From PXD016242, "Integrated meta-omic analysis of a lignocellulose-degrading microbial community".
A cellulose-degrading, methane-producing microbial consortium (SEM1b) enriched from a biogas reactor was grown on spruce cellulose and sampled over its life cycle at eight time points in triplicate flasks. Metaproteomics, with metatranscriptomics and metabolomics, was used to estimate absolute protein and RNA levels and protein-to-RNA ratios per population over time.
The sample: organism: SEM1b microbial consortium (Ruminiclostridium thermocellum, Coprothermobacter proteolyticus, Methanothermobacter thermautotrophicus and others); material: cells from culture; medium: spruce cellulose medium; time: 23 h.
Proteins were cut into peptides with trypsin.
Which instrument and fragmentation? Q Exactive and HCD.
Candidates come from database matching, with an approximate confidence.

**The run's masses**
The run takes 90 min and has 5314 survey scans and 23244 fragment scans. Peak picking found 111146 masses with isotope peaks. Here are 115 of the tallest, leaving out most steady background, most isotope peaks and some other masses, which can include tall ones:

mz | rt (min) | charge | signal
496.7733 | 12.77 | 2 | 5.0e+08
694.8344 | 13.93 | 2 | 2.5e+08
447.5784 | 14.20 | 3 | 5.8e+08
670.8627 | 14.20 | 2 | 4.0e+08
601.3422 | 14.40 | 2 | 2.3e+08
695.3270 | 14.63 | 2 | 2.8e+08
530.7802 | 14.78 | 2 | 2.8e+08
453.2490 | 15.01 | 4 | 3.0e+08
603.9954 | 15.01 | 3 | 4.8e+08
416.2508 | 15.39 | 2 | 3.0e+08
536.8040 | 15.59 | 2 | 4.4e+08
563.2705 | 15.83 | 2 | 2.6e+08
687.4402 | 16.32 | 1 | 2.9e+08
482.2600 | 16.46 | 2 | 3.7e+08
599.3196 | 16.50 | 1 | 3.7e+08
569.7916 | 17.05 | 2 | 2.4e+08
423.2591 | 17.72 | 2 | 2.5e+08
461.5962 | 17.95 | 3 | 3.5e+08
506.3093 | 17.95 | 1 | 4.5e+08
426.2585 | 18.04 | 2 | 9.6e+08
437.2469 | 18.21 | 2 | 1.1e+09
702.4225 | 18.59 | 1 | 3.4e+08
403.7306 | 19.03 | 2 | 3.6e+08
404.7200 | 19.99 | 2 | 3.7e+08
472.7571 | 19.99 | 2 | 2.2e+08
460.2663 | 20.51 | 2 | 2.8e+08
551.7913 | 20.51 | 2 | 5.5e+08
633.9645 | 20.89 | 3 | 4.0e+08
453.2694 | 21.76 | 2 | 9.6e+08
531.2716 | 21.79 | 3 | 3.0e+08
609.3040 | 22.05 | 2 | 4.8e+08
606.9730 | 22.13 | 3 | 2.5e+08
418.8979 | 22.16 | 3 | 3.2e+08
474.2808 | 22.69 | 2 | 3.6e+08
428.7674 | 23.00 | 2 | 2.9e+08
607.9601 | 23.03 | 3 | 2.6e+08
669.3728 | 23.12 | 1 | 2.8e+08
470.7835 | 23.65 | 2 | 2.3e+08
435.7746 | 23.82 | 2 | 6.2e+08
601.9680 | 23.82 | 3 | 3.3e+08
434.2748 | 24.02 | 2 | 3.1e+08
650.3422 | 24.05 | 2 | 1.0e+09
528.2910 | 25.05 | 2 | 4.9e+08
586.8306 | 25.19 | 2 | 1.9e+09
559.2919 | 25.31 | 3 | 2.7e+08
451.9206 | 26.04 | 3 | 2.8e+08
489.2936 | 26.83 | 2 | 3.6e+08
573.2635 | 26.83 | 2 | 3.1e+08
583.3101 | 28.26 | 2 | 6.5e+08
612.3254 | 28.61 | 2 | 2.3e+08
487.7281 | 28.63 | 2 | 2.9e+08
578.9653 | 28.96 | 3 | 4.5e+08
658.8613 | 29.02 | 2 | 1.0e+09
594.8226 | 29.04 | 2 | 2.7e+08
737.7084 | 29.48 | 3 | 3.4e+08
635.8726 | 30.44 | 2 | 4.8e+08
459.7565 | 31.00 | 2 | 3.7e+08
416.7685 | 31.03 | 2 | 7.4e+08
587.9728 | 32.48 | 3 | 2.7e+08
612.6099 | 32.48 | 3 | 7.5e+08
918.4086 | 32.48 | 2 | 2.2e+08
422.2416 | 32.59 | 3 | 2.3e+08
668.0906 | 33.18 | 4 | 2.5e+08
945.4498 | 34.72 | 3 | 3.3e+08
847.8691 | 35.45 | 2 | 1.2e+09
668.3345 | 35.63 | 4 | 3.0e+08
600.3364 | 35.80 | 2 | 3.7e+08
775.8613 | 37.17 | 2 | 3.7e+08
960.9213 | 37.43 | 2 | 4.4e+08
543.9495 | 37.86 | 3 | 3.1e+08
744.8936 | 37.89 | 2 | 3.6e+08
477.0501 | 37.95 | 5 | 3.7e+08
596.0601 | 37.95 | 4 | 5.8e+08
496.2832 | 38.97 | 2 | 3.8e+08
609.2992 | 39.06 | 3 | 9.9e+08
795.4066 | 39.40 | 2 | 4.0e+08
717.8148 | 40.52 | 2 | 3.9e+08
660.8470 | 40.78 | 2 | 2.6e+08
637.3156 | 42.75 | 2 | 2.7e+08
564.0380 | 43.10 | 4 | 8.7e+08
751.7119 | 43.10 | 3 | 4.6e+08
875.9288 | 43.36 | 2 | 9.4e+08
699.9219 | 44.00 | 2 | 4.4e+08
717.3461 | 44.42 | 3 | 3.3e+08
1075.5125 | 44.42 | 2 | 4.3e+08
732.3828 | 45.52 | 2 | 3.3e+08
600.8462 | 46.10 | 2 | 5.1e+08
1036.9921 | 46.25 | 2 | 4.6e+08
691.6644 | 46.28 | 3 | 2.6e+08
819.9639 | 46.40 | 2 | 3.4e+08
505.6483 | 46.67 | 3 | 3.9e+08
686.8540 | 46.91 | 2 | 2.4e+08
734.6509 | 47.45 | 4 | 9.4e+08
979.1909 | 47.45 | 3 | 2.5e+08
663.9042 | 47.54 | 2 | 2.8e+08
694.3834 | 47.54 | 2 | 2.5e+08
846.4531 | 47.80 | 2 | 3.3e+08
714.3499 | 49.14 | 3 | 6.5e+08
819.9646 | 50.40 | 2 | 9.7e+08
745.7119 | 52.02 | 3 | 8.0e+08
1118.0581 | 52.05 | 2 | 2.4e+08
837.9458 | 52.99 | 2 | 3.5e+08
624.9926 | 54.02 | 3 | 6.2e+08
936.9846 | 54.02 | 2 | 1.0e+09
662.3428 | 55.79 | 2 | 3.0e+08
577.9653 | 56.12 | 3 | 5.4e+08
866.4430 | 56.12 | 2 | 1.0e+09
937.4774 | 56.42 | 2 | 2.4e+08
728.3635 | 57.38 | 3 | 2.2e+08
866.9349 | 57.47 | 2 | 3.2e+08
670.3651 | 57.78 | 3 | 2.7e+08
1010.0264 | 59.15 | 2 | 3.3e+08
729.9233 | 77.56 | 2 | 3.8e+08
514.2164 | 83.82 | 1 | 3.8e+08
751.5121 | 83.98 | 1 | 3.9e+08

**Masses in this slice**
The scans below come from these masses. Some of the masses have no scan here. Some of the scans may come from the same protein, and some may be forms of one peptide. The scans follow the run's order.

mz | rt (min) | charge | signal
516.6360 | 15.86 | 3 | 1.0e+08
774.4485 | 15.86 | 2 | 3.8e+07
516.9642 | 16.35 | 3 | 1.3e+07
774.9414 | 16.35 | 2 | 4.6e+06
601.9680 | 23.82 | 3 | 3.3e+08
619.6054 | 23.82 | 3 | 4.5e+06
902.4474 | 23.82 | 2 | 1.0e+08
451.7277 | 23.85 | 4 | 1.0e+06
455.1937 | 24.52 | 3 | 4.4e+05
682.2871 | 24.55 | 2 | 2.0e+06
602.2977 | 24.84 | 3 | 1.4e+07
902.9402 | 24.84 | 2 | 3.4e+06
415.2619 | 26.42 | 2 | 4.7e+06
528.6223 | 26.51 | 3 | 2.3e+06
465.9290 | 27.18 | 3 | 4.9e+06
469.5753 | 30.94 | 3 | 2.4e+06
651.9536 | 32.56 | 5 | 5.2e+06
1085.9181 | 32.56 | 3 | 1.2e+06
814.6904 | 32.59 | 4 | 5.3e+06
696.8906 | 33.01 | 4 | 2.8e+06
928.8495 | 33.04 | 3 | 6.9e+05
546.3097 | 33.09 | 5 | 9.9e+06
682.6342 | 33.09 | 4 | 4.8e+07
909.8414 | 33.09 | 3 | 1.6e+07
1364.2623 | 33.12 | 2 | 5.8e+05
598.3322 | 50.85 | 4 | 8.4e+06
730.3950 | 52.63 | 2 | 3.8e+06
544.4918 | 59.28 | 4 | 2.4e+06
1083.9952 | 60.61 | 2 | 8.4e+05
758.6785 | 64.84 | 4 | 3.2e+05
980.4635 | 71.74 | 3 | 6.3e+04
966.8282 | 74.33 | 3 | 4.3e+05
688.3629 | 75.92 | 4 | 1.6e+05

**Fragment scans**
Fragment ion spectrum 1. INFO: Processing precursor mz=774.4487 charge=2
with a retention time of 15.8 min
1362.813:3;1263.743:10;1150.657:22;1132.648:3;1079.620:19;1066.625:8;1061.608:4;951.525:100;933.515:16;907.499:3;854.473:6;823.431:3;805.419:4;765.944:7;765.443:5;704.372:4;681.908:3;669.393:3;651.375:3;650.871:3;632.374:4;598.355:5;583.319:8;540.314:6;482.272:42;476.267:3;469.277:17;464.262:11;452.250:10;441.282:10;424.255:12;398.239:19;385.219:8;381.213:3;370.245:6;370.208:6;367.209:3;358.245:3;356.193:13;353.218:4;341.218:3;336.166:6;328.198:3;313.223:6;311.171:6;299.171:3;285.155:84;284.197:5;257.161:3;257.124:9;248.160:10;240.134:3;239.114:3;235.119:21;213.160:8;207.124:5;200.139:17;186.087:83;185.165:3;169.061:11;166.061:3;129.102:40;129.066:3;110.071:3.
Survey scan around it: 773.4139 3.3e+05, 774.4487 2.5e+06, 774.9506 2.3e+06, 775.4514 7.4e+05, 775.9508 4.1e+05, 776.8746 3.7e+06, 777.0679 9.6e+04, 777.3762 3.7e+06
ID: GQVLAKPGTITPHTK, 0.99
Fragment matches: 110.07 (imm(H)), 129.10 (y1-H2O), 169.06 (b2-NH3), 185.17 (internal VL-CO), 186.09 (b2), 200.14 (internal AK), 207.12 (internal PH-CO), 213.16 (internal VL), 235.12 (internal PH), 239.11 (internal HT), 248.16 (y2), 257.16 (a3), 284.20 (internal VLA), 285.16 (b3), 313.22 (internal LAK), 336.17 (internal TPH), 341.22 (internal QVL), 367.21 (y3-H2O), 370.25 (a4), 381.21 (b4-NH3), 385.22 (y3), 398.24 (b4), 441.28 (a5), 452.25 (b5-NH3), 464.26 (y4-H2O), 469.28 (b5), 476.27 (y9^2), 482.27 (y4), 540.31 (y10^2), 583.32 (y5), 632.37 (y12^2), 650.87 (b13^2), 651.38 (b13^2 13C), 681.91 (y13^2), 765.44 (precursor-H2O^2), 765.94 (precursor-H2O^2 13C), 854.47 (y8), 933.52 (y9-H2O), 951.53 (y9), 1061.61 (y10-H2O), 1066.63 (b11), 1079.62 (y10), 1132.65 (y11-H2O), 1150.66 (y11), 1263.74 (y12), 1362.81 (y13)

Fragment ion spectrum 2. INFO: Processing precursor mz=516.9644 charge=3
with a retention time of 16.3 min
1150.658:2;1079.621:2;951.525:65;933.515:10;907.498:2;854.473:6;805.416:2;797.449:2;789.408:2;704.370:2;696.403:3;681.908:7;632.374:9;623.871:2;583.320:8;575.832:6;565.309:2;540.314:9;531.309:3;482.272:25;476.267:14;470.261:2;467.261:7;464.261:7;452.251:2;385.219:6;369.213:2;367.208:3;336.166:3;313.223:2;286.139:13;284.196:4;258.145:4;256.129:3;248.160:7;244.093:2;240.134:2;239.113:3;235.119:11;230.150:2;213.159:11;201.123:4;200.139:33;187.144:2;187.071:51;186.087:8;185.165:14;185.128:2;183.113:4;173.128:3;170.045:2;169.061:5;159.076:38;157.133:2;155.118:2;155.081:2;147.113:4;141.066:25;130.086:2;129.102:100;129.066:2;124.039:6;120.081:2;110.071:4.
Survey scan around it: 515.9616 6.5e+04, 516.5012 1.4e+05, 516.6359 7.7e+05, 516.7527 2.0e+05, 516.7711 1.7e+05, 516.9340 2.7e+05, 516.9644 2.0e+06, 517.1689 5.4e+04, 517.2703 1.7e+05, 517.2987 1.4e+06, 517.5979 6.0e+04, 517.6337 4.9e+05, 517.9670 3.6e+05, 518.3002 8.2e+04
Compared with scan 1, this peptide measures about 0.99 Da heavier. The peaks in common include scan 1's y8, y9, y9^2, y10, y10^2, y11, y12^2 and y13^2. Moved by the same mass: scan 1's b2 to 187.07, b3 to 286.14, b5 to 470.26.
ID: GQ(deam)VLAKPGTITPHTK, 0.95
Fragment matches: 110.07 (imm(H)), 129.10 (y1-H2O), 130.09 (y1-NH3), 147.11 (y1), 155.08 (internal PG), 157.13 (internal LA-CO), 159.08 (a2), 169.06 (b2-H2O), 170.05 (b2-NH3), 185.13 (internal LA), 185.17 (internal VL-CO), 187.07 (b2), 200.14 (internal AK), 213.16 (internal VL), 230.15 (y2-H2O), 235.12 (internal PH), 239.11 (internal HT), 248.16 (y2), 256.13 (internal PGT), 258.15 (a3), 284.20 (internal VLA), 286.14 (b3), 313.22 (internal LAK), 336.17 (internal TPH), 367.21 (y3-H2O), 369.21 (internal PGTI), 385.22 (y3), 452.25 (b5-H2O), 464.26 (y4-H2O), 467.26 (y9-H2O^2), 470.26 (b5), 476.27 (y9^2), 482.27 (y4), 531.31 (y10-H2O^2), 540.31 (y10^2), 565.31 (y5-H2O), 575.83 (y11^2), 583.32 (y5), 632.37 (y12^2), 681.91 (y13^2), 696.40 (y6), 797.45 (y7), 854.47 (y8), 933.52 (y9-H2O), 951.53 (y9), 1079.62 (y10), 1150.66 (y11)

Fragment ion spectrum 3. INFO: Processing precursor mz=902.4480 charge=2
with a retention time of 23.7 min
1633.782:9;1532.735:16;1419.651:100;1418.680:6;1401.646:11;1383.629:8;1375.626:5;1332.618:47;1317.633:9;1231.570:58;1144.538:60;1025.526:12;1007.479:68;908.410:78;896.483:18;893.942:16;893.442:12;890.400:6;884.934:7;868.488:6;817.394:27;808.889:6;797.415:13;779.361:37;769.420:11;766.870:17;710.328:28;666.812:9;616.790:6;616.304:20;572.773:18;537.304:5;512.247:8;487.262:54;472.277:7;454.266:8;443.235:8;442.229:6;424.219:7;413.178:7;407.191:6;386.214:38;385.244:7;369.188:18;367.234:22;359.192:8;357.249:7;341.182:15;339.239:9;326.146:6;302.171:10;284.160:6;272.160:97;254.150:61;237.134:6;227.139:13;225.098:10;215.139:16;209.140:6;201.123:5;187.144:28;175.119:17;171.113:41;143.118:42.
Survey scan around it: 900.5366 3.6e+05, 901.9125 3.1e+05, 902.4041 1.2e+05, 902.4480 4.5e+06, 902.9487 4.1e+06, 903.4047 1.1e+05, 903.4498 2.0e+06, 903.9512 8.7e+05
ID: GITISTSHVEYETPNR, 0.99
Fragment matches: 143.12 (a2), 171.11 (b2), 175.12 (y1), 187.14 (internal IT-CO), 201.12 (internal IS), 209.14 (internal HV-CO), 215.14 (internal IT), 225.10 (internal SH), 237.13 (internal HV), 254.15 (b3-H2O), 272.16 (b3), 284.16 (internal TIS-H2O), 302.17 (internal TIS), 326.15 (internal TSH), 357.25 (a4), 367.23 (b4-H2O), 369.19 (y3-NH3), 385.24 (b4), 386.21 (y3), 413.18 (internal STSH), 454.27 (b5-H2O), 472.28 (b5), 487.26 (y4), 572.77 (y9^2), 616.30 (y5), 666.81 (y11^2), 710.33 (y12^2), 766.87 (y13^2), 769.42 (a8), 779.36 (y6), 797.42 (b8), 817.39 (y14^2), 868.49 (a9), 890.40 (y7-H2O), 893.44 (precursor-H2O^2), 893.94 (precursor-H2O^2 13C), 896.48 (b9), 908.41 (y7), 1007.48 (y8), 1025.53 (b10), 1144.54 (y9), 1231.57 (y10), 1317.63 (b12), 1332.62 (y11), 1401.65 (y12-H2O), 1418.68 (b13), 1419.65 (y12), 1532.74 (y13), 1633.78 (y14)

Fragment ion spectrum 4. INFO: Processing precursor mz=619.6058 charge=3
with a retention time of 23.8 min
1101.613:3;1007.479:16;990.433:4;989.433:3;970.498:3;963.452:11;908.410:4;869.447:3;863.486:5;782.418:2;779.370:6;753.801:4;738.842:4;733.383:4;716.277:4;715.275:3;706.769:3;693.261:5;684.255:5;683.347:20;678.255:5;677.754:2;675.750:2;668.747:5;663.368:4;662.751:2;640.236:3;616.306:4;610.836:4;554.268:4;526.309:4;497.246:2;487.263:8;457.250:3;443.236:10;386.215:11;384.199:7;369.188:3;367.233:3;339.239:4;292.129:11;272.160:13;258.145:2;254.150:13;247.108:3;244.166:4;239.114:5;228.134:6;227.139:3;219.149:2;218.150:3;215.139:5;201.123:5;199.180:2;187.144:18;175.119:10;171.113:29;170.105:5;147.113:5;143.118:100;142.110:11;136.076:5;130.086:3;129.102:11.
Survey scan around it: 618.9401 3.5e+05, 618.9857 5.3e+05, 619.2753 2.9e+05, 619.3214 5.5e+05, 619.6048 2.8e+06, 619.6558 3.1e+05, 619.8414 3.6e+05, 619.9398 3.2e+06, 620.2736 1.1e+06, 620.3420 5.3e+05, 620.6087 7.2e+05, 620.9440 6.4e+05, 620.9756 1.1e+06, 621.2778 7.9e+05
ID: not identified

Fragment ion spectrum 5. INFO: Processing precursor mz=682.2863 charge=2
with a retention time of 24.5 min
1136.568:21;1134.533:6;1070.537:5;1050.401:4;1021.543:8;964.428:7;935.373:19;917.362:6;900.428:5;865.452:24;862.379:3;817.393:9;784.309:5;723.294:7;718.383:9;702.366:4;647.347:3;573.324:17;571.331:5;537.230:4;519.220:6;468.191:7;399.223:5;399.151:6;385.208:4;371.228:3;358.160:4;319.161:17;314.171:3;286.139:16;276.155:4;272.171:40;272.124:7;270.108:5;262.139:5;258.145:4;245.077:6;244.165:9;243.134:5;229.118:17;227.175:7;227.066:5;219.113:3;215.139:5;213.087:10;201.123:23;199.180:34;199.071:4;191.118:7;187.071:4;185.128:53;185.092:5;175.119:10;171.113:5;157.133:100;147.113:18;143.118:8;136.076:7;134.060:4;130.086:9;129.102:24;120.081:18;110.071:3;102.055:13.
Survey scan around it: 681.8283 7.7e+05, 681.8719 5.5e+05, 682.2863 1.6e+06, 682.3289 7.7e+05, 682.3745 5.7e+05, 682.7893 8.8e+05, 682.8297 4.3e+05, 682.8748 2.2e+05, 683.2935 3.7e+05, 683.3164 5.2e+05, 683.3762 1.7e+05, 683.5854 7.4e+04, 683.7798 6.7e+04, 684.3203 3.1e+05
ID: AIEDPDGEW(diox)GDK, 0.90
Fragment matches: 102.06 (imm(E)), 129.10 (y1-H2O), 130.09 (y1-NH3), 147.11 (y1), 157.13 (a2), 185.13 (b2), 262.14 (y2), 270.11 (internal PDG), 314.17 (b3), 319.16 (y3), 358.16 (internal IED), 399.15 (internal PDGE), 468.19 (y8^2), 519.22 (y4-H2O), 537.23 (y4), 723.29 (y6), 917.36 (y8-H2O), 935.37 (y8), 1050.40 (y9)

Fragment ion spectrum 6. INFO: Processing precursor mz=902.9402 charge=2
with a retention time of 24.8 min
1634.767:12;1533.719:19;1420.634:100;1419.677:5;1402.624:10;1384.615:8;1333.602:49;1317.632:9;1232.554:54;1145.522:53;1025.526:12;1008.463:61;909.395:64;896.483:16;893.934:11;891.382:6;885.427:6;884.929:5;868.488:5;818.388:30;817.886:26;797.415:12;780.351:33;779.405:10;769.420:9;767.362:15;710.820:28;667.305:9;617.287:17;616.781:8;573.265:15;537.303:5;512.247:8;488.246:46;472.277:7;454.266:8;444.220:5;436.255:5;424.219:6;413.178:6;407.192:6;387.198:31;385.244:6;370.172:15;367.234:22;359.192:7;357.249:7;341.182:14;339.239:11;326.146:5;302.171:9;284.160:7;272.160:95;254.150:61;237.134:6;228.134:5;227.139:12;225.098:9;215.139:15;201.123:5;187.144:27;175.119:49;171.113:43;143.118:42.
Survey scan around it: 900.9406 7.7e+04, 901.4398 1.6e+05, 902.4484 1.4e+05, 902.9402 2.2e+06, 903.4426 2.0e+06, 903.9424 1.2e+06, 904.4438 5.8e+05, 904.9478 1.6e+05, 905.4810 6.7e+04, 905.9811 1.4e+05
Compared with scan 3, the neutral mass is about 0.98 Da heavier. Recurring here: that scan's b3, b4, b5, b8, b9, b10, b12 and y1. Shifted by that mass: that scan's y3 to 387.20, y4 to 488.25, y5 to 617.29, y6 to 780.35, y7 to 909.40.
ID: GITISTSHVEYETPN(deam)R, 0.98
Fragment matches: 143.12 (a2), 171.11 (b2), 175.12 (y1), 187.14 (internal IT-CO), 201.12 (internal IS), 215.14 (internal IT), 225.10 (internal SH), 237.13 (internal HV), 254.15 (b3-H2O), 272.16 (b3), 284.16 (internal TIS-H2O), 302.17 (internal TIS), 326.15 (internal TSH), 357.25 (a4), 367.23 (b4-H2O), 370.17 (y3-NH3), 385.24 (b4), 387.20 (y3), 413.18 (internal STSH), 454.27 (b5-H2O), 472.28 (b5), 488.25 (y4), 573.27 (y9^2), 616.78 (y10^2), 617.29 (y5), 667.31 (y11^2), 710.82 (y12^2), 767.36 (y13^2), 769.42 (a8), 779.41 (b8-H2O), 780.35 (y6), 797.42 (b8), 817.89 (y14^2), 818.39 (y14^2 13C), 868.49 (a9), 891.38 (y7-H2O), 893.93 (precursor-H2O^2), 896.48 (b9), 909.40 (y7), 1008.46 (y8), 1025.53 (b10), 1145.52 (y9), 1232.55 (y10), 1317.63 (b12), 1333.60 (y11), 1402.62 (y12-H2O), 1420.63 (y12), 1533.72 (y13), 1634.77 (y14)

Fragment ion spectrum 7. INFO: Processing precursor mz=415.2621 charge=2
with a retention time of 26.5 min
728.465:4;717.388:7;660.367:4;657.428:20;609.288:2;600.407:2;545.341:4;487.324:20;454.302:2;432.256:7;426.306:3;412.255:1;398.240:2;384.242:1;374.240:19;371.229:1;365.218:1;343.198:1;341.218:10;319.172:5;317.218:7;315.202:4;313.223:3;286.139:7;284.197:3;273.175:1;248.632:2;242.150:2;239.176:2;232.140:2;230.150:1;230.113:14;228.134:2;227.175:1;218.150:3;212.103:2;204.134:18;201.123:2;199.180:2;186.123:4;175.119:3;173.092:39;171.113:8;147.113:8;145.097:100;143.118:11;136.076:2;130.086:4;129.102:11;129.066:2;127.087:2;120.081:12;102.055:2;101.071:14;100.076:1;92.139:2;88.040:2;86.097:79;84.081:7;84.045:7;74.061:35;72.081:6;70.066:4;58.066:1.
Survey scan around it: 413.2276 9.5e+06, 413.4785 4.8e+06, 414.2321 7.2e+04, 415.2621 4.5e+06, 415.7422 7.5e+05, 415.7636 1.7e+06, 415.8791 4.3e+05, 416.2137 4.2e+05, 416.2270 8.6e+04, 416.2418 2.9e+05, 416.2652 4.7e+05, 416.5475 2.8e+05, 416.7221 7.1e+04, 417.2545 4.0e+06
ID: TAGLVLGAK, 0.98
Fragment matches: 72.08 (imm(V)), 74.06 (a1), 84.08 (imm(K-NH3)), 86.10 (imm(L/I)), 101.07 (internal AG-CO), 129.07 (internal AG), 129.10 (y1-H2O), 130.09 (y1-NH3), 143.12 (internal GL-CO), 145.10 (a2), 147.11 (y1), 171.11 (internal GL), 173.09 (b2), 201.12 (y2-NH3), 212.10 (b3-H2O), 218.15 (y2), 230.11 (b3), 242.15 (internal AGL), 315.20 (a4), 341.22 (internal AGLV), 343.20 (b4), 371.23 (y4-NH3), 487.32 (y5), 600.41 (y6), 657.43 (y7), 728.47 (y8)

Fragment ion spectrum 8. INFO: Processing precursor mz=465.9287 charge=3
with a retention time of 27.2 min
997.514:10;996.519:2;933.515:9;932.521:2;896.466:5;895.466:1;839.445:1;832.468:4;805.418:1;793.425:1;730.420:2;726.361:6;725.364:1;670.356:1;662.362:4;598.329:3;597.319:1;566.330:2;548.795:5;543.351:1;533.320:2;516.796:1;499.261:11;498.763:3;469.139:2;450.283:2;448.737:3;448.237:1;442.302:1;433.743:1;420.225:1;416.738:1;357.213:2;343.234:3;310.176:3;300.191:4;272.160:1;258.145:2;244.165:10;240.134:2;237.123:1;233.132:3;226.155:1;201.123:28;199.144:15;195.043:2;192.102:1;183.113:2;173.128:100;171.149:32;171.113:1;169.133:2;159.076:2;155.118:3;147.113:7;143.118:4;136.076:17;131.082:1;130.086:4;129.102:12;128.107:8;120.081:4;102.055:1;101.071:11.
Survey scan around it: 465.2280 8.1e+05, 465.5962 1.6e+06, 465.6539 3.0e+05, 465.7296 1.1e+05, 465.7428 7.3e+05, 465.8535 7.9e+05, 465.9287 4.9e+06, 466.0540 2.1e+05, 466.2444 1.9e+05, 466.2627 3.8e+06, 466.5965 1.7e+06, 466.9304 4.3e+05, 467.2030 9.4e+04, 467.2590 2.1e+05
ID: TVVVTGVE(me)M(ox)FRK, 0.45
Fragment matches: 120.08 (imm(F)), 129.10 (y1-H2O), 130.09 (y1-NH3), 131.08 (internal TG-CO), 147.11 (y1), 159.08 (internal TG), 171.15 (internal VV-CO), 173.13 (a2), 183.11 (b2-H2O), 199.14 (internal VV), 201.12 (b2), 240.13 (internal VTG-H2O), 258.15 (internal VTG), 300.19 (b3), 357.21 (internal VVTG), 416.74 (y7-CH4SO^2), 420.23 (y6^2), 448.74 (y7^2), 450.28 (y3), 499.26 (y8^2), 516.80 (y9-CH4SO^2), 533.32 (y4-CH4SO), 548.80 (y9^2), 566.33 (y10-CH4SO^2), 597.32 (y4), 598.33 (y10^2), 832.47 (y7-CH4SO), 839.45 (y6), 896.47 (y7), 933.52 (y8-CH4SO), 997.51 (y8)

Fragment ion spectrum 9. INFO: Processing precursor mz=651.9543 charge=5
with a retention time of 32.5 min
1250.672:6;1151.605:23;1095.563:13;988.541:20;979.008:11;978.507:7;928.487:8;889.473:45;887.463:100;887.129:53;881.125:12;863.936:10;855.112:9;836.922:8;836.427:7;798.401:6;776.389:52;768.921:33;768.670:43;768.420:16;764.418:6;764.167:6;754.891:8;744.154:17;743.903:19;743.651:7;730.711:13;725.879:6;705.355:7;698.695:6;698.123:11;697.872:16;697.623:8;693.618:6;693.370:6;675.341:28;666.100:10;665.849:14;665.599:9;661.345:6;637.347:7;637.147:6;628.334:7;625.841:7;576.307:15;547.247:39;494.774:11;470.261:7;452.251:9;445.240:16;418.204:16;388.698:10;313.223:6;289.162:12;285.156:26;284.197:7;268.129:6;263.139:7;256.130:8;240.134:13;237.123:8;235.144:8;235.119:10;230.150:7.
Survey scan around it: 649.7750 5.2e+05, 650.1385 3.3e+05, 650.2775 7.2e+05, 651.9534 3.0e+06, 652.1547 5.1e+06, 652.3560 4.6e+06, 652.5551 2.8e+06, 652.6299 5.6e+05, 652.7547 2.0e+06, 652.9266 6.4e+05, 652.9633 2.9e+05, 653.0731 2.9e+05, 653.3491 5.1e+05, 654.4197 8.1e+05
ID: GQVLAKPGTITPHTKFEAEVYVLTKEEGGR, 0.99
Fragment matches: 230.15 (internal TK), 235.12 (internal PH), 235.14 (internal VY-CO), 256.13 (internal PGT), 263.14 (internal VY), 268.13 (b3-NH3), 284.20 (internal VLA), 285.16 (b3), 289.16 (y3), 313.22 (internal LAK), 388.70 (y7^2), 418.20 (y4), 445.24 (y8^2), 452.25 (b5-NH3), 470.26 (internal PGTIT), 494.77 (y9^2), 547.25 (y5), 576.31 (y10^2), 625.84 (y11^2), 675.34 (y6), 725.88 (y13^2), 730.71 (y19^3), 776.39 (y7), 863.94 (y15^2), 887.13 (y24^3), 887.46 (y24^3 13C), 889.47 (y8), 978.51 (y17^2), 979.01 (y17^2 13C), 988.54 (y9), 1095.56 (y19^2), 1151.61 (y10), 1250.67 (y11)

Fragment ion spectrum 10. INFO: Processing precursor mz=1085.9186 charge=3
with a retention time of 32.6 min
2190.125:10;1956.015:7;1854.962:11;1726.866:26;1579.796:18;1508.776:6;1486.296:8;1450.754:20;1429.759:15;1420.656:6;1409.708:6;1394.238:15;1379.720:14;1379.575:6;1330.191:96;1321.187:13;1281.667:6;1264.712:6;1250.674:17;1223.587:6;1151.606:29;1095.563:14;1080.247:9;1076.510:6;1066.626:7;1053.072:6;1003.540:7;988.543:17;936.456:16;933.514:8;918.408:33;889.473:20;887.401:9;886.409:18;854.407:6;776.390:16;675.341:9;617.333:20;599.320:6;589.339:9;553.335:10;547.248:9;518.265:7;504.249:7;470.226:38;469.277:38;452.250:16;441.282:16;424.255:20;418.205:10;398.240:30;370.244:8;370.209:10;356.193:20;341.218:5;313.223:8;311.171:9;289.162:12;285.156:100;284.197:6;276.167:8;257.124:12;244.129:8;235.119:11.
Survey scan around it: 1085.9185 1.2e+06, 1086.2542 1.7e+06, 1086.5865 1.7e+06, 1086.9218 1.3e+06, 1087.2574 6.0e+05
The same neutral mass as scan 9, in a different charge state and at about the same time. Shared peaks include that scan's y5, y6, y7, y8, y9, y10, y11 and y19^2.
ID: GQVLAKPGTITPHTKFEAEVYVLTKEEGGR, 0.99
Fragment matches: 235.12 (internal PH), 284.20 (internal VLA), 285.16 (b3), 289.16 (y3), 313.22 (internal LAK), 341.22 (internal QVL), 370.24 (a4), 398.24 (b4), 418.21 (y4), 441.28 (a5), 452.25 (b5-NH3), 469.28 (b5), 547.25 (y5), 617.33 (y11-NH3^2), 675.34 (y6), 776.39 (y7), 889.47 (y8), 988.54 (y9), 1003.54 (b19^2), 1053.07 (b20^2), 1066.63 (b11), 1080.25 (precursor-NH3^3), 1095.56 (y19^2), 1151.61 (y10), 1250.67 (y11), 1281.67 (y23^2), 1321.19 (y24-H2O^2), 1330.19 (y24^2), 1379.72 (y12), 1394.24 (y25^2), 1429.76 (y26^2), 1450.75 (y13), 1486.30 (y27^2), 1579.80 (y14), 1726.87 (y15), 1854.96 (y16), 1956.02 (y17), 2190.13 (y19)

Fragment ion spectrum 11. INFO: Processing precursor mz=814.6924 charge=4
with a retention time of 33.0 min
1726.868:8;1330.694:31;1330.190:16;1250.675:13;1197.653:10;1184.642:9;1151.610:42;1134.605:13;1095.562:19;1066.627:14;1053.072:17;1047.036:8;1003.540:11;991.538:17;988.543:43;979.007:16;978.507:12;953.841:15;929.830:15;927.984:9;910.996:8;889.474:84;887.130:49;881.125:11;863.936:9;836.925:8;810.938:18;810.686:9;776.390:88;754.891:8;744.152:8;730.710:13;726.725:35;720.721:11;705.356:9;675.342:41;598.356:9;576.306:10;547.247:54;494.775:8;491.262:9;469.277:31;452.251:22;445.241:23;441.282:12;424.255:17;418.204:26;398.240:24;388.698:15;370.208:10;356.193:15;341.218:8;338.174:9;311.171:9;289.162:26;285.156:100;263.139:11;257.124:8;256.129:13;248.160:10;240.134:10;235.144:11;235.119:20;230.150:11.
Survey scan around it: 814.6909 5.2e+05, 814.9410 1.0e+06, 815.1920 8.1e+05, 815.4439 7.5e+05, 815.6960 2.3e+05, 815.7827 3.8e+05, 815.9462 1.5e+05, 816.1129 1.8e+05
Same neutral mass as scan 9, at another charge and at about the same time. Shared peaks include scan 9's y10, y10^2, y11, y15^2, y17^2, y19^2, y19^3 and y24^3.
ID: GQVLAKPGTITPHTKFEAEVYVLTKEEGGR, 0.99
Fragment matches: 230.15 (internal TK), 235.12 (internal PH), 235.14 (internal VY-CO), 256.13 (internal PGT), 263.14 (internal VY), 285.16 (b3), 289.16 (y3), 338.17 (y6^2), 341.22 (internal QVL), 388.70 (y7^2), 398.24 (b4), 418.20 (y4), 441.28 (a5), 445.24 (y8^2), 452.25 (b5-NH3), 469.28 (b5), 494.78 (y9^2), 547.25 (y5), 576.31 (y10^2), 675.34 (y6), 730.71 (y19^3), 776.39 (y7), 863.94 (y15^2), 887.13 (y24^3), 889.47 (y8), 927.98 (y16^2), 929.83 (y25^3), 978.51 (y17^2), 979.01 (y17^2 13C), 988.54 (y9), 1003.54 (b19^2), 1047.04 (y18^2), 1053.07 (b20^2), 1066.63 (b11), 1095.56 (y19^2), 1134.61 (b21^2), 1151.61 (y10), 1250.68 (y11), 1330.19 (y24^2), 1330.69 (y24^2 13C), 1726.87 (y15)

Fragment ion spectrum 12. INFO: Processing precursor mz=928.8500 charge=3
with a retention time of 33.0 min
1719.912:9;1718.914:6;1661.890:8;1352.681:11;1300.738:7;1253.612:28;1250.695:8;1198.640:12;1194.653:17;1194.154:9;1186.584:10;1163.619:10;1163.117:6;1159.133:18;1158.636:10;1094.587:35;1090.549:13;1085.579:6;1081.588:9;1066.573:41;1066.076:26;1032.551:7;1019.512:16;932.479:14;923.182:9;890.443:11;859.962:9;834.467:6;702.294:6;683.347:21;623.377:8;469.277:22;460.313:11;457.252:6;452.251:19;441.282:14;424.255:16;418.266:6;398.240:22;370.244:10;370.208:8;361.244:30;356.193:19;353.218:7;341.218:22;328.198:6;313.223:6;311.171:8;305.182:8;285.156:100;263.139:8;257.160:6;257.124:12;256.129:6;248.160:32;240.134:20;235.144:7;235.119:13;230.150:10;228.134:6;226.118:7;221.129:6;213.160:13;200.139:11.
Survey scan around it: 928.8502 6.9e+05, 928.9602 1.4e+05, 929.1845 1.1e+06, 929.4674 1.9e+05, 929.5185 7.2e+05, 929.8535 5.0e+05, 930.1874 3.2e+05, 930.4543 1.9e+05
ID: not identified

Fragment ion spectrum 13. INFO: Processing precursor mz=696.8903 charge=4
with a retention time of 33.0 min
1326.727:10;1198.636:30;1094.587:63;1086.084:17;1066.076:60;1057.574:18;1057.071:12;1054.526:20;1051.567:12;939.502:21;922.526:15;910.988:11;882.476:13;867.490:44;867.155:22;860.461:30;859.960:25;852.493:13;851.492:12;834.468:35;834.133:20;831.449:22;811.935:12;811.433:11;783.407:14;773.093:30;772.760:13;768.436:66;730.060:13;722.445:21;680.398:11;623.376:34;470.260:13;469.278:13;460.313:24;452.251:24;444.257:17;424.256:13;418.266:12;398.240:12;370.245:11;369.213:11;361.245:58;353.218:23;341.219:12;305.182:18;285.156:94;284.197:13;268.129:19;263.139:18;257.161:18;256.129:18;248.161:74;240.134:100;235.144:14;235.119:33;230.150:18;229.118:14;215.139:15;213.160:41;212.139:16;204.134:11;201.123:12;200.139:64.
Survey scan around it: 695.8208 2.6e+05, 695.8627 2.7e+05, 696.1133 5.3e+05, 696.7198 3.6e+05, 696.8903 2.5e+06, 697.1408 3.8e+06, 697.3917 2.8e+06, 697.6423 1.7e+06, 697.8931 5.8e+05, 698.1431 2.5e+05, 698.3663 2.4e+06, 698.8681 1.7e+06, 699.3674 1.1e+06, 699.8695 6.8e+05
Relative to scan 10, this peptide measures about 471.20 Da lighter. Recurring here: that scan's b3, b4 and b5. Shifted by that mass, divided by the ion's charge: that scan's y19^2 to 859.96 (y14^2 here), y24^2 to 1094.59 (y19^2 here).
ID: GQVLAKPGTITPH(cam)TKFEAEVYVLTK, 0.60; else GQVLAKPGTITPHTK(cam)FEAEVYVLTK, 0.10
The doubt is over which residue is modified.
Fragment matches for the leading candidate: 200.14 (internal AK), 201.12 (internal EV-CO), 213.16 (internal VL), 215.14 (internal TI), 229.12 (internal EV), 230.15 (y2-H2O), 235.14 (internal VY-CO), 248.16 (y2), 256.13 (internal PGT), 257.16 (a3), 263.14 (internal VY), 268.13 (b3-NH3), 284.20 (internal VLA), 285.16 (b3), 341.22 (internal QVL), 361.25 (y3), 369.21 (internal PGTI), 370.25 (a4), 398.24 (b4), 452.25 (b5-NH3), 460.31 (y4), 469.28 (b5), 470.26 (internal PGTIT), 623.38 (y5), 722.45 (y6), 730.06 (y19^3), 772.76 (y20^3), 773.09 (y20^3 13C), 811.43 (y13^2), 811.94 (y13^2 13C), 834.13 (y22^3), 834.47 (y22^3 13C), 851.49 (y7), 852.49 (b9), 859.96 (y14^2), 860.46 (y14^2 13C), 867.16 (y23^3), 867.49 (b16^2), 922.53 (y8), 1051.57 (y9), 1094.59 (y19^2), 1198.64 (y10), 1326.73 (y11)

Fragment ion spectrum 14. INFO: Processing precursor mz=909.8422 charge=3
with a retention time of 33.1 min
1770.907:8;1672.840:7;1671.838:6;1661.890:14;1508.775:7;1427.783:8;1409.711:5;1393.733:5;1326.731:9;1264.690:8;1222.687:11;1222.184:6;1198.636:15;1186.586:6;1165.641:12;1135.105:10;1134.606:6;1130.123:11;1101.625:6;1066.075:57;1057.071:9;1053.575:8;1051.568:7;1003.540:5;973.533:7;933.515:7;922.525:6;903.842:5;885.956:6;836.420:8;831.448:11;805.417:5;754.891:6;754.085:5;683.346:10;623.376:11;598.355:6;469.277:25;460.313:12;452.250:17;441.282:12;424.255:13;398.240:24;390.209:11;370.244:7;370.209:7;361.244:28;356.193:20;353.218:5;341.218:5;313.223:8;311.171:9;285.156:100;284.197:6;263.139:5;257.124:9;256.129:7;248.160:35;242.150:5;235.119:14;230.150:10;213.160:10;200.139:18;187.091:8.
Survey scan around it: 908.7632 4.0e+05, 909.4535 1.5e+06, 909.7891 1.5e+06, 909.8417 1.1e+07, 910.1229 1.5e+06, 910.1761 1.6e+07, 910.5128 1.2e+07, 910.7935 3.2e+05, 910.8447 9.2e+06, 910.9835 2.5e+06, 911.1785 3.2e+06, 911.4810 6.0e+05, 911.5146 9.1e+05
Against scan 10, this peptide measures about 528.23 Da lighter. The peaks in common include scan 10's b3, b4, b5 and b19^2. Shifted by that mass: scan 10's y7 to 248.16 (y2 here), y8 to 361.24 (y3 here), y9 to 460.31 (y4 here), y10 to 623.38 (y5 here), y13 to 922.53 (y8 here).
ID: GQVLAKPGTITPHTKFEAEVYVLTK, 0.99
Fragment matches: 200.14 (internal AK), 213.16 (internal VL), 230.15 (y2-H2O), 235.12 (internal PH), 248.16 (y2), 256.13 (internal PGT), 263.14 (internal VY), 284.20 (internal VLA), 285.16 (b3), 313.22 (internal LAK), 341.22 (internal QVL), 361.24 (y3), 370.24 (a4), 398.24 (b4), 441.28 (a5), 452.25 (b5-NH3), 460.31 (y4), 469.28 (b5), 623.38 (y5), 831.45 (y14^2), 903.84 (precursor-H2O^3), 922.53 (y8), 1003.54 (b19^2), 1051.57 (y9), 1057.07 (y19-H2O^2), 1066.08 (y19^2), 1130.12 (y20^2), 1134.61 (b21^2), 1135.11 (b21^2 13C), 1165.64 (y21^2), 1198.64 (y10), 1222.18 (y22^2), 1222.69 (y22^2 13C), 1326.73 (y11), 1427.78 (y12), 1661.89 (y14)

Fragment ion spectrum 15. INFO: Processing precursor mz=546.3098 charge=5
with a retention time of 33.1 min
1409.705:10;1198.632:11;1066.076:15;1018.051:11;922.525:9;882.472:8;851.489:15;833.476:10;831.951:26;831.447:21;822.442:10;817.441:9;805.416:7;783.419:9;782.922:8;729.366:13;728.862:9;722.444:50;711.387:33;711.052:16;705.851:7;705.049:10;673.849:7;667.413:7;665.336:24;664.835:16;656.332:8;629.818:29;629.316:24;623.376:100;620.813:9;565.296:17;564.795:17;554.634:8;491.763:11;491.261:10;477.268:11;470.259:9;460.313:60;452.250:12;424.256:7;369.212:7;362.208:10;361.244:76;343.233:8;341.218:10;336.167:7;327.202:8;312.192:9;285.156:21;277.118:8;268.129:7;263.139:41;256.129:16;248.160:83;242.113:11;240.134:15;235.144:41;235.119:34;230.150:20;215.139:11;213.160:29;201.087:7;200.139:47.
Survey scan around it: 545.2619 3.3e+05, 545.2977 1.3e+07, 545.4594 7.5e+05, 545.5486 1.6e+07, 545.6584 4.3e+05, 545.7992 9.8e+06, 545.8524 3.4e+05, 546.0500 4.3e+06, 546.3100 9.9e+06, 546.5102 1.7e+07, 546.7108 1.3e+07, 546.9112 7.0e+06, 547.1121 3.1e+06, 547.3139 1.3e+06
The same neutral mass as scan 14, in a different charge state and at about the same time. Shared peaks include scan 14's y2, y3, y4, y5, y8, y10, y14^2 and y19^2.
ID: GQVLAKPGTITPHTKFEAEVYVLTK, 0.99
Fragment matches: 200.14 (internal AK), 201.09 (internal EA), 213.16 (internal VL), 215.14 (internal TI), 230.15 (y2-H2O), 235.12 (internal PH), 235.14 (internal VY-CO), 248.16 (y2), 256.13 (internal PGT), 263.14 (internal VY), 268.13 (b3-NH3), 277.12 (internal FE), 285.16 (b3), 312.19 (y5^2), 336.17 (internal TPH), 341.22 (internal QVL), 343.23 (y3-H2O), 361.24 (y3), 362.21 (internal VYV), 369.21 (internal PGTI), 452.25 (b5-NH3), 460.31 (y4), 470.26 (internal PGTIT), 477.27 (internal YVLT), 554.63 (y14^3), 623.38 (y5), 711.05 (y19^3), 711.39 (y19^3 13C), 722.44 (y6), 782.92 (y13^2), 783.42 (y13^2 13C), 822.44 (y14-H2O^2), 831.45 (y14^2), 831.95 (y14^2 13C), 833.48 (y7-H2O), 851.49 (y7), 922.53 (y8), 1066.08 (y19^2), 1198.63 (y10)

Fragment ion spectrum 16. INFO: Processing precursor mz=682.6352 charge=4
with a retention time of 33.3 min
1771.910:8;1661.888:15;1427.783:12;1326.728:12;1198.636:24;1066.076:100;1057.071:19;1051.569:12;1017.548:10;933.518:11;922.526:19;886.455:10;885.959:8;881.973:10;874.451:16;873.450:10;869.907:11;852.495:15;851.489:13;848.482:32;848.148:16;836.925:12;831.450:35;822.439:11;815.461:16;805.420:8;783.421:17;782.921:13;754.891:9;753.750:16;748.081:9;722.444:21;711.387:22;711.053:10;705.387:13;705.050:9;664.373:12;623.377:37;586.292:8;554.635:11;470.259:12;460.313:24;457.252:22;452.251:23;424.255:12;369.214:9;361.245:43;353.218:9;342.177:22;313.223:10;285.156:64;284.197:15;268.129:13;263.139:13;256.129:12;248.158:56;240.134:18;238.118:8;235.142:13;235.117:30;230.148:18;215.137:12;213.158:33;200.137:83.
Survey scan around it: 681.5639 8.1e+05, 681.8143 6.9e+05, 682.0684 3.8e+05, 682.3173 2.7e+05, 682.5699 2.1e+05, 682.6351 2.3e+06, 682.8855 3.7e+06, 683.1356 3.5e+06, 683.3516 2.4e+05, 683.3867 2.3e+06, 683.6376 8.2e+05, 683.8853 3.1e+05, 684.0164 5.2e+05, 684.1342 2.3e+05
The same neutral mass as scan 15, at another charge and at about the same time. The peaks in common include that scan's y7, y8, y10, y13^2, y14^2, y14^3, y19^2 and y19^3.
ID: GQVLAKPGTITPHTKFEAEVYVLTK, 0.99
Fragment matches: 200.14 (internal AK), 213.16 (internal VL), 215.14 (internal TI), 230.15 (y2-H2O), 235.12 (internal PH), 235.14 (internal VY-CO), 238.12 (internal PGT-H2O), 248.16 (y2), 256.13 (internal PGT), 263.14 (internal VY), 268.13 (b3-NH3), 284.20 (internal VLA), 285.16 (b3), 313.22 (internal LAK), 361.25 (y3), 369.21 (internal PGTI), 452.25 (b5-NH3), 460.31 (y4), 470.26 (internal PGTIT), 554.64 (y14^3), 623.38 (y5), 705.39 (y12-H2O^2), 711.05 (y19^3), 711.39 (y19^3 13C), 722.44 (y6), 753.75 (y20^3), 782.92 (y13^2), 783.42 (y13^2 13C), 822.44 (y14-H2O^2), 831.45 (y14^2), 848.15 (y23^3), 848.48 (y23^3 13C), 851.49 (y7), 852.50 (b9), 881.97 (y15^2), 922.53 (y8), 1017.55 (y18^2), 1051.57 (y9), 1057.07 (y19-H2O^2), 1066.08 (y19^2), 1198.64 (y10), 1326.73 (y11), 1427.78 (y12), 1661.89 (y14)

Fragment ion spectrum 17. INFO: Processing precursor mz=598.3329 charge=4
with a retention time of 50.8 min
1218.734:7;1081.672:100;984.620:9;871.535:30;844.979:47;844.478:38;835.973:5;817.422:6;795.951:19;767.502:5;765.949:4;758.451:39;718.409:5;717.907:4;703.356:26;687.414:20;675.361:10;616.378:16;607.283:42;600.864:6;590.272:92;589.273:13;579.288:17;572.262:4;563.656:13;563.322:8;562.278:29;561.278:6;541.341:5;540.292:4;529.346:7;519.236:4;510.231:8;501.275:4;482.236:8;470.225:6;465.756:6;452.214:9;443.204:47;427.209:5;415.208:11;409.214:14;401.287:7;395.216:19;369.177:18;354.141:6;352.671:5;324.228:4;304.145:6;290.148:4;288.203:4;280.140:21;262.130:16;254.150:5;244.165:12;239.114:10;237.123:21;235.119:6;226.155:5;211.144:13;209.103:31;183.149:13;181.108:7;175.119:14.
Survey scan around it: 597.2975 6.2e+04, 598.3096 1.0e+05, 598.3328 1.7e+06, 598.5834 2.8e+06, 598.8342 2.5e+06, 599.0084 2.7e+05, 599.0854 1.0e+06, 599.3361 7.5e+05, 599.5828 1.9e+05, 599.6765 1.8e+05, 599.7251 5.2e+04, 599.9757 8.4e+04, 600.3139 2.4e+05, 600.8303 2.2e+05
ID: HAAYFLPGVDTHPLIAASQLLR, 0.75
Fragment matches: 175.12 (y1), 181.11 (a2), 183.15 (internal LP-CO), 209.10 (b2), 211.14 (internal LP), 235.12 (internal HP), 239.11 (internal TH), 254.15 (internal PGV), 262.13 (b3-H2O), 280.14 (b3), 288.20 (y2), 324.23 (internal PLI), 354.14 (internal DTH), 369.18 (internal PGVD), 401.29 (y3), 415.21 (a4), 443.20 (b4), 470.23 (internal PGVDT), 529.35 (y4), 541.34 (y10^2), 562.28 (a5), 563.32 (y16^3), 563.66 (y16^3 13C), 572.26 (b5-H2O), 590.27 (b5), 600.86 (y11-H2O^2), 607.28 (internal PGVDTH), 616.38 (y5), 675.36 (a6), 687.41 (y6), 703.36 (b6), 717.91 (y13^2), 718.41 (y13^2 13C), 758.45 (y7), 795.95 (y15^2), 844.48 (y16^2), 844.98 (y16^2 13C), 871.54 (y8), 984.62 (y9), 1081.67 (y10), 1218.73 (y11)

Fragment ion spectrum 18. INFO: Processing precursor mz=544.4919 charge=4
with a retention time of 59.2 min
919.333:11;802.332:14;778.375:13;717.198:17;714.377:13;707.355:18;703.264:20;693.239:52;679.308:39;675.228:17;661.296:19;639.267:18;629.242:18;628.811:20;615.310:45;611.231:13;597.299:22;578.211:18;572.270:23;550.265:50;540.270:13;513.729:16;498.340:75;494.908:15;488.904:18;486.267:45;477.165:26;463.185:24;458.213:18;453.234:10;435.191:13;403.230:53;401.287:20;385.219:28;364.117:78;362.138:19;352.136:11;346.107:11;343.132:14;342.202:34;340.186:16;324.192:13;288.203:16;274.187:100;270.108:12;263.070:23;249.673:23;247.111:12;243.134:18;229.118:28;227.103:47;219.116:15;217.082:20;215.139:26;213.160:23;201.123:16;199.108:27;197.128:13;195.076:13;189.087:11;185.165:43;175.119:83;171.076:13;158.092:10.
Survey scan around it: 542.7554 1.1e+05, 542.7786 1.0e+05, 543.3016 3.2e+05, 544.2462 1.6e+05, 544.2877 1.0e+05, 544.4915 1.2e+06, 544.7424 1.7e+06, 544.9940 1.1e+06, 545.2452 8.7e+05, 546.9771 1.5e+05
ID: ADMVDDEELIELVEM(ox)EVR and an aluminium ion in place of three protons (+23.958 Da), position not fixed by the fragments, 0.40
Fragment matches: 158.09 (y1-NH3), 175.12 (y1), 274.19 (y2), 324.19 (internal ELV-H2O), 342.20 (internal ELV), 343.13 (y5-H2O^2), 352.14 (y5^2), 385.22 (y3-H2O), 403.23 (y3), 458.21 (y7^2), 486.27 (y4-CH4SO), 513.73 (y8-H2O^2), 550.27 (y4), 639.27 (y5-CH4SO), 703.26 (y5), 802.33 (y6)

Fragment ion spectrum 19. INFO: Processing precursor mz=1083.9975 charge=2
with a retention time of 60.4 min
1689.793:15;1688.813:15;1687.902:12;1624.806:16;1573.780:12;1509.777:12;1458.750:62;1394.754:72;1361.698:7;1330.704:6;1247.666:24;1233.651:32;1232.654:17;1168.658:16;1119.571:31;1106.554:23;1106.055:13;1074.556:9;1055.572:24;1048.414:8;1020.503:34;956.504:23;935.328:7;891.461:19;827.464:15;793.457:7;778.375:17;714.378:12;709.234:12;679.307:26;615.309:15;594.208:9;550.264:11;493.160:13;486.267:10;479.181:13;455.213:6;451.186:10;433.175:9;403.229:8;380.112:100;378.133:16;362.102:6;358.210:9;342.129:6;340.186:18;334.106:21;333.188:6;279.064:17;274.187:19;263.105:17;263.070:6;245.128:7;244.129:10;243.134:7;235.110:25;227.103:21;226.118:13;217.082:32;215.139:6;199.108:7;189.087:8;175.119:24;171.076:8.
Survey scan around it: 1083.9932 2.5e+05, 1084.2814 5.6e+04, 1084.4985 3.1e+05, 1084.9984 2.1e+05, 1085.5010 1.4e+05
ID: ADM(ox)VDDEELIELVEM(ox)EVR, 0.99
Fragment matches: 175.12 (y1), 274.19 (y2), 334.11 (b3), 403.23 (y3), 433.18 (b4), 486.27 (y4-CH4SO), 550.26 (y4), 615.31 (y5-CH4SO), 679.31 (y5), 714.38 (y6-CH4SO), 778.38 (y6), 827.46 (y7-CH4SO), 891.46 (y7), 956.50 (y8-CH4SO), 1020.50 (y8)

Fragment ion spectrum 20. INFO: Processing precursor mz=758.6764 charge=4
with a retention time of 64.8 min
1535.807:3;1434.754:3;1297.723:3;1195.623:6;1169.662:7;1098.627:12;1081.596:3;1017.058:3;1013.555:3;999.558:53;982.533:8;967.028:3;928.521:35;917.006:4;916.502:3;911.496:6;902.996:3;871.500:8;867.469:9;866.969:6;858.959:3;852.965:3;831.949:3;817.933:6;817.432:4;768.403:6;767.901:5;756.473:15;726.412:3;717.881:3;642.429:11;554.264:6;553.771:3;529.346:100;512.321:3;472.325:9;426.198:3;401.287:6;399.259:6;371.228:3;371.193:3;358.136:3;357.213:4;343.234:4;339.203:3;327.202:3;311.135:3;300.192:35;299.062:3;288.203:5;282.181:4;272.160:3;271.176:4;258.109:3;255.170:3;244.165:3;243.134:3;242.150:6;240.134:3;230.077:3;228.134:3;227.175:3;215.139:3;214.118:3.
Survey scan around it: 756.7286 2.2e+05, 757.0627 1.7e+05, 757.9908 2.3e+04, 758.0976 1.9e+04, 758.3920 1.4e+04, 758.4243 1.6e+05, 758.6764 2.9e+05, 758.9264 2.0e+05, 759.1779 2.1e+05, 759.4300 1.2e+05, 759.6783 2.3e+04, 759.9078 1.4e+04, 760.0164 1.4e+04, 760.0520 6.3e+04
ID: TVVVTGVEMFRKILEEAQAGDNIGALLR as its M+2 isotope, 0.90
Fragment matches: 215.14 (internal LE-CO), 227.18 (internal IL), 228.13 (internal NI), 230.08 (internal DN), 242.15 (internal IGA), 243.13 (internal LE), 271.18 (y2-NH3), 282.18 (b3-H2O), 288.20 (y2), 300.19 (b3), 357.21 (internal VVTG), 358.14 (internal AGDN), 399.26 (b4), 401.29 (y3), 472.33 (y4), 512.32 (y5-NH3), 529.35 (y5), 642.43 (y6), 756.47 (y7), 871.50 (y8), 911.50 (y9-NH3), 916.50 (b16^2), 917.01 (b16^2 13C), 928.52 (y9), 982.53 (y10-NH3), 999.56 (y10)

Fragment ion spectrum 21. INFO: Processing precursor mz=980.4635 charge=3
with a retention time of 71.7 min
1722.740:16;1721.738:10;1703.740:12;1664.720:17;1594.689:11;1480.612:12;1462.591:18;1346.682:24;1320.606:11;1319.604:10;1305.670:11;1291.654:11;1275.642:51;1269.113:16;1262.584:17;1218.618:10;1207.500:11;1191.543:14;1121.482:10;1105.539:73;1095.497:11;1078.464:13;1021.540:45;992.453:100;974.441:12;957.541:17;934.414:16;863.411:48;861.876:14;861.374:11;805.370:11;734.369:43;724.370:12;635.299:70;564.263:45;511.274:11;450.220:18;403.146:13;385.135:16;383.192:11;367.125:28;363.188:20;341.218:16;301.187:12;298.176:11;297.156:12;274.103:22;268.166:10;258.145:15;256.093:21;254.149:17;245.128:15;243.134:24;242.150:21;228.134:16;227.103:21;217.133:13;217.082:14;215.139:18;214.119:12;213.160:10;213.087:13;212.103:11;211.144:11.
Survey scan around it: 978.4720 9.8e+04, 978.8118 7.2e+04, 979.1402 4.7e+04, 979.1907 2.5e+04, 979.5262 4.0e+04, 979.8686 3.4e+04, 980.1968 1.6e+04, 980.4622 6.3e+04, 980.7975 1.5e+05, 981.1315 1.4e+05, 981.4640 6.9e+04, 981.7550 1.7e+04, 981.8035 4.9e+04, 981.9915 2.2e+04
ID: EGSEPEFFHFESGLAGLLEEVANSSEK, 0.99
Fragment matches: 215.14 (internal LE-CO), 217.08 (internal SE), 227.10 (internal EP), 242.15 (internal GLA), 243.13 (internal LE), 256.09 (b3-H2O), 258.15 (y2-H2O), 274.10 (b3), 363.19 (y3), 385.14 (b4-H2O), 403.15 (b4), 450.22 (y4), 564.26 (y5), 635.30 (y6), 734.37 (y7), 805.37 (internal PEFFHF), 861.37 (b16^2), 861.88 (b16^2 13C), 863.41 (y8), 992.45 (y9), 1105.54 (y10), 1207.50 (b10), 1218.62 (y11), 1269.11 (y23^2), 1275.64 (y12), 1346.68 (y13), 1462.59 (b13-H2O), 1480.61 (b13), 1664.72 (b15), 1703.74 (b16-H2O), 1721.74 (b16), 1722.74 (b16 13C)

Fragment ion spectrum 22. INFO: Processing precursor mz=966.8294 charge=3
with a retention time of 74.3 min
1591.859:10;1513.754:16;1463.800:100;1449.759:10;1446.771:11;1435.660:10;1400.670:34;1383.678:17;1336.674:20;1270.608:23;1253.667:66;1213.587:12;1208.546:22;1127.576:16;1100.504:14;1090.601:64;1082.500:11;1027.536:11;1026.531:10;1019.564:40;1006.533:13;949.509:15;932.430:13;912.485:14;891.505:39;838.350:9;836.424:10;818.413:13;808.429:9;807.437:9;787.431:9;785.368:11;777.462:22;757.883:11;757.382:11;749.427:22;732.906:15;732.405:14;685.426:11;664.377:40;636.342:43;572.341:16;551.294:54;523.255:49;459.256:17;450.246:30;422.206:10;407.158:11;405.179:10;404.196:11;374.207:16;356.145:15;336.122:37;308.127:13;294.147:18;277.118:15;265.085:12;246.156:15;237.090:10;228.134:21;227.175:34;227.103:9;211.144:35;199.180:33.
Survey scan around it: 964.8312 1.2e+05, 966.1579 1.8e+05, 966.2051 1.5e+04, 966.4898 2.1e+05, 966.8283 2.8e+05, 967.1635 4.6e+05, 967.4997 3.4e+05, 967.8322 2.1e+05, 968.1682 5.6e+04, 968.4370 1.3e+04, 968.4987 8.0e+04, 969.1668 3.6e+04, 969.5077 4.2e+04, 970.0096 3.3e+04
ID: unknown

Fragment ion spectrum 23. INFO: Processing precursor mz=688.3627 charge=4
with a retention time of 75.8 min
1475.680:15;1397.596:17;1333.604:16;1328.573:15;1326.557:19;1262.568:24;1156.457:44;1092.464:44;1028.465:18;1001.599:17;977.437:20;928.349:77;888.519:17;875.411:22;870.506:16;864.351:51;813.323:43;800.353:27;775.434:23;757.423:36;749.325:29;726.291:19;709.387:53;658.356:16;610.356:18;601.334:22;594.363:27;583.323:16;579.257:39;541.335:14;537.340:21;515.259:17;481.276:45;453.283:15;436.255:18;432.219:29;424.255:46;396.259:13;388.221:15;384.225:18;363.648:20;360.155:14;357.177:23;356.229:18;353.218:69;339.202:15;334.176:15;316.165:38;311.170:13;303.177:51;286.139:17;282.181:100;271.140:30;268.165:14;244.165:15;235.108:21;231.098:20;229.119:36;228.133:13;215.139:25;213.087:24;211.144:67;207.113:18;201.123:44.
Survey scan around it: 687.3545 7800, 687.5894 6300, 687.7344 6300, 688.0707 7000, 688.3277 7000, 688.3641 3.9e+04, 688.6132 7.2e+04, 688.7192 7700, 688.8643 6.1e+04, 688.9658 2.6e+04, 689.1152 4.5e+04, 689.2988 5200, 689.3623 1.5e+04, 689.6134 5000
ID: no reliable match

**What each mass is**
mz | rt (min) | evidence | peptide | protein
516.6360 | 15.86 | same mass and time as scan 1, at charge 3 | GQVLAKPGTITPHTK | tuf
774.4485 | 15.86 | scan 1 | GQVLAKPGTITPHTK | tuf
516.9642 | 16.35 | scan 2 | GQ(deam)VLAKPGTITPHTK | tuf
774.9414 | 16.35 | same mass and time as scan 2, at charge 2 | GQ(deam)VLAKPGTITPHTK | tuf
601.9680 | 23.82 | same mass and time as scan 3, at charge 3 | GITISTSHVEYETPNR | tuf
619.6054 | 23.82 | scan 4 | not assigned | -
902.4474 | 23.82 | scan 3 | GITISTSHVEYETPNR | tuf
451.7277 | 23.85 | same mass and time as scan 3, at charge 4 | GITISTSHVEYETPNR | tuf
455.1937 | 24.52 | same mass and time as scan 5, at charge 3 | AIEDPDGEW(diox)GDK | tuf
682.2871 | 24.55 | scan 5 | AIEDPDGEW(diox)GDK | tuf
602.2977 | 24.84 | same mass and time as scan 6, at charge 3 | GITISTSHVEYETPN(deam)R | tuf
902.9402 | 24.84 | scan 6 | GITISTSHVEYETPN(deam)R | tuf
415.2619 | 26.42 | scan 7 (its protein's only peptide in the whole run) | TAGLVLGAK | Phosphotransacetylase (I4BYT5) (rests on one peptide)
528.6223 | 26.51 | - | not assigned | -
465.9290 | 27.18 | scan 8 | TVVVTGVE(me)M(ox)FRK (only a guess) | tuf, if the peptide is right
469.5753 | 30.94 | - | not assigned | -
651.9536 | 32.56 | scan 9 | GQVLAKPGTITPHTKFEAEVYVLTKEEGGR | tuf
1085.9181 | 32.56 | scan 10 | GQVLAKPGTITPHTKFEAEVYVLTKEEGGR | tuf
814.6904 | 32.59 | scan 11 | GQVLAKPGTITPHTKFEAEVYVLTKEEGGR | tuf
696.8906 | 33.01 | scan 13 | GQVLAKPGTITPH(cam)TKFEAEVYVLTK (uncertain) | tuf, if the peptide is right
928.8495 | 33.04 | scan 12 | not assigned | -
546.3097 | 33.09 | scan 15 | GQVLAKPGTITPHTKFEAEVYVLTK | tuf
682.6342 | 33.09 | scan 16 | GQVLAKPGTITPHTKFEAEVYVLTK | tuf
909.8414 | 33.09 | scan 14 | GQVLAKPGTITPHTKFEAEVYVLTK | tuf
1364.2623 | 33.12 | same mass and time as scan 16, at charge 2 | GQVLAKPGTITPHTKFEAEVYVLTK | tuf
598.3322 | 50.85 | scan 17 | HAAYFLPGVDTHPLIAASQLLR (uncertain) | -
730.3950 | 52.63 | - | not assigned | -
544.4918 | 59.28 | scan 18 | ADMVDDEELIELVEM(ox)EVR and an aluminium ion in place of three protons (+23.958 Da), position not fixed by the fragments (only a guess) | tuf, if the peptide is right
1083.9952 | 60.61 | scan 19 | ADM(ox)VDDEELIELVEM(ox)EVR | tuf
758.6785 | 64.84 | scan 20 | TVVVTGVEMFRKILEEAQAGDNIGALLR as its M+2 isotope | tuf
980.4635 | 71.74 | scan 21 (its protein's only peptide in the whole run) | EGSEPEFFHFESGLAGLLEEVANSSEK | gyrB (rests on one peptide)
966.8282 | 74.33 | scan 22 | not assigned | -
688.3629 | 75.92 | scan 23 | not assigned | -

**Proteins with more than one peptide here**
- Scans 1, 2, 3, 5, 6, 9, 10, 11, 14, 15, 16, 19 and 20: 7 peptides of Elongation factor Tu (tuf, A0A1H3D2Z4, Tepidimicrobium xylanilyticum). These scans cover residues 61-76, 139-156, 179-190, 256-283 and 293-322 of its 397 residues. Scans 8, 13 and 18 may belong here too.